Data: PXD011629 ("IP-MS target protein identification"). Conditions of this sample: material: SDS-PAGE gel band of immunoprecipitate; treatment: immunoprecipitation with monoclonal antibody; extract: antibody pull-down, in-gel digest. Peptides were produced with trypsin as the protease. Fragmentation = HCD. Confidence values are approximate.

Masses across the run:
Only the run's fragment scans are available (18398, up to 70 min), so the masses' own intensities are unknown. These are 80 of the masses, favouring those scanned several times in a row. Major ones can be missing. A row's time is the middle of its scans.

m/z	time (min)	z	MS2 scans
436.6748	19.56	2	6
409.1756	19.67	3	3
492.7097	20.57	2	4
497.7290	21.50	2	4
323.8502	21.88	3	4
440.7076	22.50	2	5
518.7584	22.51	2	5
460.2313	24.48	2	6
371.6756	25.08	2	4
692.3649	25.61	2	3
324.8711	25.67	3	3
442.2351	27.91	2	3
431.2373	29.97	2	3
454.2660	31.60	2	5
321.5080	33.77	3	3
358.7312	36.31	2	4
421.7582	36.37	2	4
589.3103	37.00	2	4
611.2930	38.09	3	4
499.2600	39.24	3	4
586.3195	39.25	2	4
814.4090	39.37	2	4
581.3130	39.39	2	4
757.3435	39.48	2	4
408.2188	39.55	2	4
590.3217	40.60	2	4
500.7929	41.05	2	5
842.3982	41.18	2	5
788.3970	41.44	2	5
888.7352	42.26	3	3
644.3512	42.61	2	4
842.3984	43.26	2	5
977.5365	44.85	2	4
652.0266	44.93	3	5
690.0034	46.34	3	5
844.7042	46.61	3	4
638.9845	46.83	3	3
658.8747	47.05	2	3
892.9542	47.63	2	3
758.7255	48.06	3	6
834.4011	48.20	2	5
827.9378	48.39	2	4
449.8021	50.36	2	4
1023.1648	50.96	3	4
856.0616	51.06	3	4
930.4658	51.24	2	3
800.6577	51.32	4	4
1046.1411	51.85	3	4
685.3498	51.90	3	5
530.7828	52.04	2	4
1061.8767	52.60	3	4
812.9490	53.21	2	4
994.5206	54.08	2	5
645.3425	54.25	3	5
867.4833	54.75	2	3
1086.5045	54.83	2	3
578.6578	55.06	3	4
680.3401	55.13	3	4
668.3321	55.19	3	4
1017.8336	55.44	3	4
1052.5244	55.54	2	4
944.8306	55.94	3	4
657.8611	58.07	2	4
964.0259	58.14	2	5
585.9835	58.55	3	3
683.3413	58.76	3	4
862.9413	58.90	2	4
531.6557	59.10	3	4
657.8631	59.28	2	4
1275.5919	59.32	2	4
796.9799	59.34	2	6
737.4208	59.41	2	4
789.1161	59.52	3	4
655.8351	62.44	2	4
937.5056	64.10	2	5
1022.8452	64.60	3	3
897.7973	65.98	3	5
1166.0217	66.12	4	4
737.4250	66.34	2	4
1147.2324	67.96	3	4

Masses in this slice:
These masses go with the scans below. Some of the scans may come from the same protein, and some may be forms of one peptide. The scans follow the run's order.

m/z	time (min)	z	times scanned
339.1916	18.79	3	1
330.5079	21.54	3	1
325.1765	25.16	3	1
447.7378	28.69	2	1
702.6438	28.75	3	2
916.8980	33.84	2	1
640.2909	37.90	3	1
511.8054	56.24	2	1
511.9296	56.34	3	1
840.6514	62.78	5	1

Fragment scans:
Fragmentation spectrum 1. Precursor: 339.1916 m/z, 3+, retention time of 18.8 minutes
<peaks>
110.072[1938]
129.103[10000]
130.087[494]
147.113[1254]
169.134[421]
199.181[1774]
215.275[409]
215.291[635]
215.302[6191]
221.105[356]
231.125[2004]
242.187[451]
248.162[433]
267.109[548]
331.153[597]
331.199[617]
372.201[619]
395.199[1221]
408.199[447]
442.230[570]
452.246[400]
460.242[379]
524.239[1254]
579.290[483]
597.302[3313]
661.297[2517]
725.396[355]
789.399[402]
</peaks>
Candidate: LIKHEM[Oxidation]TK
Confidence: 0.99
Protein: Mitochondrial pyruvate carrier 1 (MPC1, Q9Y5U8, Homo sapiens)
Fragment matches: 110.07 (imm. H) | 129.10 (y1-H2O) | 130.09 (y1-NH3) | 147.11 (y1) | 169.13 (b3-H2O++) | 199.18 (a2) | 221.11 (y5+++) | 248.16 (y2) | 331.15 (y5++) | 331.20 (y3-CH4SO) | 395.20 (y3) | 460.24 (y4-CH4SO) | 524.24 (y4) | 597.30 (y5-CH4SO) | 661.30 (y5) | 725.40 (y6-CH4SO) | 789.40 (y6)

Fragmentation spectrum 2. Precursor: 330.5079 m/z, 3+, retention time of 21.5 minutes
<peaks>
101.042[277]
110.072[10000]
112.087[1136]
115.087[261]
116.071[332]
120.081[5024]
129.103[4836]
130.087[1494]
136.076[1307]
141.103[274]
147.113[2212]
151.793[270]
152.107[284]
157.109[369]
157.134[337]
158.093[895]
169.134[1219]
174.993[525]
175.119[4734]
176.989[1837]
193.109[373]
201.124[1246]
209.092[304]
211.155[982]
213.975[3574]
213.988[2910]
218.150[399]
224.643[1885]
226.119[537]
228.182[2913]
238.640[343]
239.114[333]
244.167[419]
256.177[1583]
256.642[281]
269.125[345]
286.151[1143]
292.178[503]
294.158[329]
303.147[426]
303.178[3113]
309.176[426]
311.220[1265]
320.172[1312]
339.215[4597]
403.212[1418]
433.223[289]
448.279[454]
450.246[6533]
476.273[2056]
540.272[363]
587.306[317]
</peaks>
Candidate: RVM[Oxidation]HFQR
Confidence: 0.99
Protein: Large ribosomal subunit protein uL10m (MRPL10, Q7Z7H8, Homo sapiens)
Fragment matches: 110.07 (imm. H) | 112.09 (imm. R-NH3) | 120.08 (imm. F) | 157.11 (y1-H2O) | 158.09 (y1-NH3) | 175.12 (y1) | 228.18 (a2) | 256.18 (b2) | 286.15 (y2-NH3) | 294.16 (y4++) | 303.18 (y2) | 309.18 (precursor-CH4SO+++) | 339.22 (b3-CH4SO) | 403.21 (b3) | 433.22 (y3-NH3) | 450.25 (y3) | 476.27 (b4-CH4SO) | 540.27 (b4) | 587.31 (y4)

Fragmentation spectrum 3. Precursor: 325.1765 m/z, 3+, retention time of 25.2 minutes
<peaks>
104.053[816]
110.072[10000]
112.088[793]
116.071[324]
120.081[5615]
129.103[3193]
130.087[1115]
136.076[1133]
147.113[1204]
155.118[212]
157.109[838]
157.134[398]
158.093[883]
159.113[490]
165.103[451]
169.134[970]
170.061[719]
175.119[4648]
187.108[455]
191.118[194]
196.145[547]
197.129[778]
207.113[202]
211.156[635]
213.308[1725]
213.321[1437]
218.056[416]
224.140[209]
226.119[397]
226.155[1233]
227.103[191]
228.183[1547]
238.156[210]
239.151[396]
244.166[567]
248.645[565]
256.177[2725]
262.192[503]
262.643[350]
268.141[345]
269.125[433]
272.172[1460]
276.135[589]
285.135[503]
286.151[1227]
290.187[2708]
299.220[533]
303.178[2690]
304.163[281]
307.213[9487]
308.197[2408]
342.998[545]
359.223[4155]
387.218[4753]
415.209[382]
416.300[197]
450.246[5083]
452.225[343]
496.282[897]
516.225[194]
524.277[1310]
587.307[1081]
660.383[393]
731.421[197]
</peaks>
Compared with scan 2, the neutral mass is about 15.99 Da lighter. The peaks in common include that scan's b2, y1, y2, y3 and y4. Shifted by that mass: that scan's b3 to 387.22, b4 to 524.28.
Candidate: RVMHFQR
Confidence: 0.99
Protein: Large ribosomal subunit protein uL10m (MRPL10, Q7Z7H8, Homo sapiens)
Fragment matches: 104.05 (imm. M) | 110.07 (imm. H) | 112.09 (imm. R-NH3) | 120.08 (imm. F) | 157.11 (y1-H2O) | 158.09 (y1-NH3) | 175.12 (y1) | 228.18 (a2) | 239.15 (b2-NH3) | 256.18 (b2) | 262.64 (b4++) | 276.14 (int FQ) | 285.14 (int HF) | 286.15 (y2-NH3) | 303.18 (y2) | 359.22 (a3) | 387.22 (b3) | 450.25 (y3) | 496.28 (a4) | 524.28 (b4) | 587.31 (y4)

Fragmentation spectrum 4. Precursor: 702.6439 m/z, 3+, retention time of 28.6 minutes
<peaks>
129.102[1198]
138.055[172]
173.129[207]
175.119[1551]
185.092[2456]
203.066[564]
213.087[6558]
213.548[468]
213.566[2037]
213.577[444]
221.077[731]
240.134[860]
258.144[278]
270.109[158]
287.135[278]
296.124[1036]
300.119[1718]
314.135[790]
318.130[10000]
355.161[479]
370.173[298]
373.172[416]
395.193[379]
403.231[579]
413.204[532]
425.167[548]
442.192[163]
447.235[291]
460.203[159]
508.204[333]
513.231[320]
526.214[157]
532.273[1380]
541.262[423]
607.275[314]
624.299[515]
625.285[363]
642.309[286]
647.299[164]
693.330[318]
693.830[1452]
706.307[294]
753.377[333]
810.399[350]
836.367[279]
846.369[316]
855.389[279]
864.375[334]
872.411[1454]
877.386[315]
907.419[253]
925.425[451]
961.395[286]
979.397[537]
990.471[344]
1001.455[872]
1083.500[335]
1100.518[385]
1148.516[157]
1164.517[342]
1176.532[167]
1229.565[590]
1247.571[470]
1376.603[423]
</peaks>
Candidate: EKDSVM[Oxidation]SAN[Deamidated]GKPDPDTVPDS
Confidence: 0.99
Protein: Large ribosomal subunit protein uL10m (MRPL10, Q7Z7H8, Homo sapiens)
Fragment matches: 203.07 (y2-H2O) | 221.08 (y2) | 240.13 (b2-H2O) | 258.14 (b2) | 296.12 (int PDT-H2O) | 300.12 (y3-H2O) | 314.14 (int PDT) | 318.13 (y3) | 355.16 (b3-H2O) | 373.17 (b3) | 413.20 (int PDTV) | 425.17 (int PDPD) | 442.19 (b4-H2O) | 460.20 (b4) | 526.21 (int PDPDT) | 541.26 (b5-H2O) | 625.29 (int PDPDTV) | 642.31 (b6-CH4SO) | 706.31 (b6) | 836.37 (b16-H2O++) | 846.37 (b8-H2O) | 864.38 (b8) | 961.40 (b9-H2O) | 979.40 (b9) | 1100.52 (b11-CH4SO) | 1164.52 (b11) | 1376.60 (b13)

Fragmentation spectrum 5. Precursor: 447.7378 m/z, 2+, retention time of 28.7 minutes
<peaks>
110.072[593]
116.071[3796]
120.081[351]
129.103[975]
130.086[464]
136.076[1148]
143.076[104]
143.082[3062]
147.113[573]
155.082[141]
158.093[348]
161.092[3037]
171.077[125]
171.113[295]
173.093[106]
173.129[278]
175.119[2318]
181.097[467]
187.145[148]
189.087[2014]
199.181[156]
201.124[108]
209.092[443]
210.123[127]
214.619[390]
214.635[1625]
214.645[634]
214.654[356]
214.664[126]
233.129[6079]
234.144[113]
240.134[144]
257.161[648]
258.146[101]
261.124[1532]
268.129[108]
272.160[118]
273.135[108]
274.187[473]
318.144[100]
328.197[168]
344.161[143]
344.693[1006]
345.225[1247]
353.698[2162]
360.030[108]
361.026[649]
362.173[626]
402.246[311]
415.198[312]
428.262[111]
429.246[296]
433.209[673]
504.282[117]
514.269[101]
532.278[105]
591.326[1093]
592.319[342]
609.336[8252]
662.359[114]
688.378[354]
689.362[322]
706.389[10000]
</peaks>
Candidate: STPYTAVR
Confidence: 0.99
Protein: Protein RER1 (RER1, O15258, Homo sapiens)
Fragment matches: 136.08 (imm. Y) | 155.08 (int TA-H2O) | 158.09 (y1-NH3) | 161.09 (a2) | 171.08 (b2-H2O) | 171.11 (int AV) | 173.09 (int TA) | 175.12 (y1) | 189.09 (b2) | 214.64 (y4-H2O++) | 233.13 (int PY-CO) | 257.16 (y2-NH3) | 258.15 (a3) | 261.12 (int PY) | 268.13 (b3-H2O) | 272.16 (int TAV) | 274.19 (y2) | 328.20 (y3-NH3) | 344.16 (int TPY-H2O) | 344.69 (y6-H2O++) | 345.23 (y3) | 353.70 (y6++) | 362.17 (int TPY) | 428.26 (y4-H2O) | 429.25 (y4-NH3) | 433.21 (int PYTA) | 532.28 (int PYTAV) | 591.33 (y5-H2O) | 609.34 (y5) | 688.38 (y6-H2O) | 689.36 (y6-NH3) | 706.39 (y6)

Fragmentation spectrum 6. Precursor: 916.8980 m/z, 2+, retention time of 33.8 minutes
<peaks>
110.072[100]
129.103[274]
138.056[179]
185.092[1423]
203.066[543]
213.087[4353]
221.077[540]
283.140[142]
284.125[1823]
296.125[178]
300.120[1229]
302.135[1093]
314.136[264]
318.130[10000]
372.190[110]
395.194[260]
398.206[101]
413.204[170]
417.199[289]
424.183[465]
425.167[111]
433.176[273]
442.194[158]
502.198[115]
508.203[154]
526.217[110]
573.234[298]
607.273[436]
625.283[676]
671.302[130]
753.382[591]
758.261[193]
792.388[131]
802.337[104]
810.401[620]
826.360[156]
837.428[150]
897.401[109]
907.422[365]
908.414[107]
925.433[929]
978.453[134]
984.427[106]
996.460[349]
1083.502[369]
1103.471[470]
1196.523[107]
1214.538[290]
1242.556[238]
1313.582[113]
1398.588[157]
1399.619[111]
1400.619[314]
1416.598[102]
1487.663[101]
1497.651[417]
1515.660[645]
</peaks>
Against scan 4, this peptide measures about 273.13 Da lighter. The peaks in common include scan 4's y2 and y3. Moved by the same mass: that scan's b6 to 433.18 (b4 here), b13 to 1103.47 (b11 here).
Candidate: DSVMSAN[Deamidated]GKPDPDTVPDS
Confidence: 0.95
Protein: Large ribosomal subunit protein uL10m (MRPL10, Q7Z7H8, Homo sapiens)
Fragment matches: 185.09 (int PD-CO) | 203.07 (b2) | 213.09 (int PD) | 221.08 (y2) | 284.13 (b3-H2O) | 296.13 (int PDT-H2O) | 300.12 (y3-H2O) | 302.14 (b3) | 314.14 (int PDT) | 318.13 (y3) | 372.19 (int AN[Deamidated]GK) | 398.21 (int N[Deamidated]GKP) | 413.20 (int PDTV) | 417.20 (y4) | 425.17 (int PDPD) | 433.18 (b4) | 502.20 (b5-H2O) | 526.22 (int PDPDT) | 573.23 (b6-H2O) | 625.28 (int PDPDTV) | 1103.47 (b11) | 1242.56 (y12) | 1313.58 (y13) | 1398.59 (b14-H2O) | 1400.62 (y14) | 1416.60 (b14) | 1487.66 (a15) | 1497.65 (b15-H2O) | 1515.66 (b15)

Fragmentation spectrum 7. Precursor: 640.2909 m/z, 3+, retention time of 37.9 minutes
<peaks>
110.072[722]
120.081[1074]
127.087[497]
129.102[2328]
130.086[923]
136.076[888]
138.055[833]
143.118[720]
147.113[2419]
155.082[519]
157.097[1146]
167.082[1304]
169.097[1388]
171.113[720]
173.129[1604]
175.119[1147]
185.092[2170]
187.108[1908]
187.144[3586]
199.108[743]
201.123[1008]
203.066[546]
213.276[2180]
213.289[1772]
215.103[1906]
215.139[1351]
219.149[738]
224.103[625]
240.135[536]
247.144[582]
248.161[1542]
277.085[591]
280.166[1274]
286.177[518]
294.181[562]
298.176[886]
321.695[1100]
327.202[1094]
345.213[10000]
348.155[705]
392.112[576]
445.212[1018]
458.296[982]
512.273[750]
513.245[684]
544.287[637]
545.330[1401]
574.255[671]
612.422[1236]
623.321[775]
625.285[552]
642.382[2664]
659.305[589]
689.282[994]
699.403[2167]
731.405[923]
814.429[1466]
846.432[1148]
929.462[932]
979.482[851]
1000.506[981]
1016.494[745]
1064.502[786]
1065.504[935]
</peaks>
Candidate: VDPSLM[Oxidation]EDSDDGPSLPTK
Confidence: 0.99
Protein: Protein RER1 (RER1, O15258, Homo sapiens)
Fragment matches: 127.09 (int GP-CO) | 129.10 (y1-H2O) | 130.09 (y1-NH3) | 147.11 (y1) | 155.08 (int GP) | 157.10 (int PS-CO) | 167.08 (int PS-H2O) | 171.11 (int PT-CO) | 173.13 (int SL-CO) | 185.09 (int PS) | 187.11 (a2) | 199.11 (int PT) | 201.12 (int SL) | 203.07 (int DS) | 215.10 (b2) | 248.16 (y2) | 277.09 (int M[Oxidation]E) | 280.17 (int PSL-H2O) | 298.18 (int PSL) | 321.70 (y6++) | 327.20 (y3-H2O) | 345.21 (y3) | 392.11 (int M[Oxidation]ED) | 445.21 (int PSLM[Oxidation]) | 458.30 (y4) | 512.27 (b5) | 545.33 (y5) | 574.26 (int PSLM[Oxidation]E) | 642.38 (y6) | 659.31 (b6) | 689.28 (int PSLM[Oxidation]ED) | 699.40 (y7) | 814.43 (y8) | 929.46 (y9) | 1016.49 (y10)

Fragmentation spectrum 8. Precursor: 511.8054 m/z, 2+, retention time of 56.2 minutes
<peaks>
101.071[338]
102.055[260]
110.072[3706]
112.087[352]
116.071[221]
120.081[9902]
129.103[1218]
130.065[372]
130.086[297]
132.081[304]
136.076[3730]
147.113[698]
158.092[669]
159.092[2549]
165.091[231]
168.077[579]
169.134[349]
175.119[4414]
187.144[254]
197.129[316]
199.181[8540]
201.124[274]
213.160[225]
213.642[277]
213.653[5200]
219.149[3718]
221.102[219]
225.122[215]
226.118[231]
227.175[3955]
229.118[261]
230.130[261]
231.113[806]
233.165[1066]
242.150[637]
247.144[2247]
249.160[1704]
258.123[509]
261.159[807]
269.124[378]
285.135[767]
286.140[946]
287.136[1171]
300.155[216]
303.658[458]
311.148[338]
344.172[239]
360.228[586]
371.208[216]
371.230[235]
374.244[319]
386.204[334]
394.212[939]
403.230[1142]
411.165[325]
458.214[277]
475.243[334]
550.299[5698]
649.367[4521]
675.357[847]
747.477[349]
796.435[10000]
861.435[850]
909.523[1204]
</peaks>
Candidate: LLFVFVER
Confidence: 0.99
Protein: Protein disulfide-isomerase (PDIL1-4, A0A8J8XPB2, Zea mays)
Fragment matches: 102.06 (imm. E) | 112.09 (imm. R-NH3) | 120.08 (imm. F) | 158.09 (y1-NH3) | 175.12 (y1) | 199.18 (a2) | 201.12 (int VE-CO) | 219.15 (int FV-CO) | 227.18 (b2) | 229.12 (int VE) | 233.17 (int LF-CO) | 247.14 (int FV) | 261.16 (int LF) | 287.14 (y2-NH3) | 360.23 (int LFV) | 374.24 (b3) | 386.20 (y3-NH3) | 394.21 (int FVF) | 403.23 (y3) | 550.30 (y4) | 649.37 (y5) | 796.44 (y6) | 909.52 (y7)

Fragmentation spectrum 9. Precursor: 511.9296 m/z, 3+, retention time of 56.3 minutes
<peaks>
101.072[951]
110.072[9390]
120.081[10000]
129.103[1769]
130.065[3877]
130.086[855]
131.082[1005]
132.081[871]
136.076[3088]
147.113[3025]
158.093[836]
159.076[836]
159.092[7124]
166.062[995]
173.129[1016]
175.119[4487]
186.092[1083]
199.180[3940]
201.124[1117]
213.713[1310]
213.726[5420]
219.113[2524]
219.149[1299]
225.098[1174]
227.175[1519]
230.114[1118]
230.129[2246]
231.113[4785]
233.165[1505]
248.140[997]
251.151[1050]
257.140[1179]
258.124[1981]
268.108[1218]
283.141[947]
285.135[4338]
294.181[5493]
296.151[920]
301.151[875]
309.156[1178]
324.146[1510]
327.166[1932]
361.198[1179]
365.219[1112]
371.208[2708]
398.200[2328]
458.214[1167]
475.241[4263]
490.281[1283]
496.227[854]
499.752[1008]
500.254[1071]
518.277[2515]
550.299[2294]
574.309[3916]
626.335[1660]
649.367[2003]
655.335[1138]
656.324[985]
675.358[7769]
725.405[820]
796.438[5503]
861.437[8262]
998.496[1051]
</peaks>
Candidate: QFLFHWTVNWR
Confidence: 0.99
Protein: Dol-P-Man:Man(5)GlcNAc(2)-PP-Dol alpha-1,3-mannosyltransferase (ALG3, Q92685, Homo sapiens)
Fragment matches: 101.07 (a1) | 110.07 (imm. H) | 120.08 (imm. F) | 158.09 (y1-NH3) | 159.09 (imm. W) | 173.13 (int TV-CO) | 175.12 (y1) | 201.12 (int TV) | 248.14 (a2) | 257.14 (int FH-CO) | 258.12 (b2-H2O) | 285.14 (int FH) | 296.15 (int HW-CO) | 324.15 (int HW) | 361.20 (y2) | 371.21 (b3-H2O) | 458.21 (y3-NH3) | 475.24 (y3) | 499.75 (y7++) | 500.25 (y7++ 13C) | 518.28 (b4-H2O) | 574.31 (y4) | 655.34 (b5-H2O) | 656.32 (b5-NH3) | 675.36 (y5) | 861.44 (y6) | 998.50 (y7)

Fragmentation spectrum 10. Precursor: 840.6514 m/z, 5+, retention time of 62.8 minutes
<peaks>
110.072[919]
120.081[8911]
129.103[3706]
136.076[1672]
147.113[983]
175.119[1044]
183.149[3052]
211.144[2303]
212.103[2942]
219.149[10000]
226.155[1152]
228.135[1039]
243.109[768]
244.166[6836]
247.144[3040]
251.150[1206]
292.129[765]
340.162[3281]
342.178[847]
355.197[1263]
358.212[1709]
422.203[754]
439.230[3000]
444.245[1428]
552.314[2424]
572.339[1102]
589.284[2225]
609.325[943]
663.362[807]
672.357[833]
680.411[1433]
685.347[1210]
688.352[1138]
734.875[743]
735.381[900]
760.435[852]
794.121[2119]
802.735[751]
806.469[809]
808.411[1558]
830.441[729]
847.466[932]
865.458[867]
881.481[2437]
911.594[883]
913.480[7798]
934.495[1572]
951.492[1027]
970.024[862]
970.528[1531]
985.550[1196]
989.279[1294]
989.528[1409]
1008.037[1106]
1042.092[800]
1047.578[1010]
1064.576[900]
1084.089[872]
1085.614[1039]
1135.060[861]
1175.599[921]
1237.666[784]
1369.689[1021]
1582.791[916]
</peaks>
Candidate: VFPNQVLKPFLEDSKYQNLLPLFVGHNM[Oxidation]LLVSEEPK
Confidence: 0.90
Protein: Large ribosomal subunit protein uL10m (MRPL10, Q7Z7H8, Homo sapiens)
Fragment matches: 110.07 (imm. H) | 120.08 (imm. F) | 129.10 (y1-H2O) | 136.08 (imm. Y) | 147.11 (y1) | 183.15 (int LP-CO) | 211.14 (int LP) | 212.10 (int PN) | 219.15 (a2) | 226.16 (y2-H2O) | 228.14 (int QV) | 243.11 (int NQ) | 244.17 (y2) | 247.14 (b2) | 292.13 (int YQ) | 340.16 (int PNQ) | 342.18 (int NQV) | 355.20 (y3-H2O) | 358.21 (int PFL) | 439.23 (int PNQV) | 552.31 (int PNQVL) | 589.28 (y5) | 609.33 (y16+++) | 680.41 (int PNQVLK) | 685.35 (y12++) | 688.35 (y6) | 734.88 (y13++) | 735.38 (y13++ 13C) | 808.41 (y14++) | 881.48 (y16-CH4SO++) | 913.48 (y16++) | 970.02 (y17++) | 970.53 (y17++ 13C) | 1175.60 (y10) | 1369.69 (y12)
Looks chimeric with: TYSFLTAVQGGSFILSSSGSQLIR/3 at m/z 840.44, with 175.12 (y1) | 760.44 (y7) | 847.47 (y8) | 934.50 (y9) | 1047.58 (y10)

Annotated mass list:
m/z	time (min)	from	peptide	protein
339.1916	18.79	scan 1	LIKHEM[Oxidation]TK	MPC1
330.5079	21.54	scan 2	RVM[Oxidation]HFQR	MRPL10
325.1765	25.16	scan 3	RVMHFQR	MRPL10
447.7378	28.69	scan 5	STPYTAVR	RER1
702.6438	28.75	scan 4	EKDSVM[Oxidation]SAN[Deamidated]GKPDPDTVPDS	MRPL10
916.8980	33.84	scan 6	DSVMSAN[Deamidated]GKPDPDTVPDS	MRPL10
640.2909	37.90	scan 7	VDPSLM[Oxidation]EDSDDGPSLPTK	RER1
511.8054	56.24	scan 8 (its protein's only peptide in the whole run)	LLFVFVER	PDIL1-4 (rests on one peptide)
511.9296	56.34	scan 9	QFLFHWTVNWR	ALG3
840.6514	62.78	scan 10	VFPNQVLKPFLEDSKYQNLLPLFVGHNM[Oxidation]LLVSEEPK	MRPL10

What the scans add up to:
- Scans 2, 3, 4, 6 and 10: 4 peptides of Large ribosomal subunit protein uL10m (MRPL10, Q7Z7H8, Homo sapiens). These scans cover residues 38-44, 125-160 and 242-261 of its 261 residues.
- Scans 5 and 7: 2 peptides of Protein RER1 (RER1, O15258, Homo sapiens). These scans cover residues 36-43 and 87-104 of its 196 residues.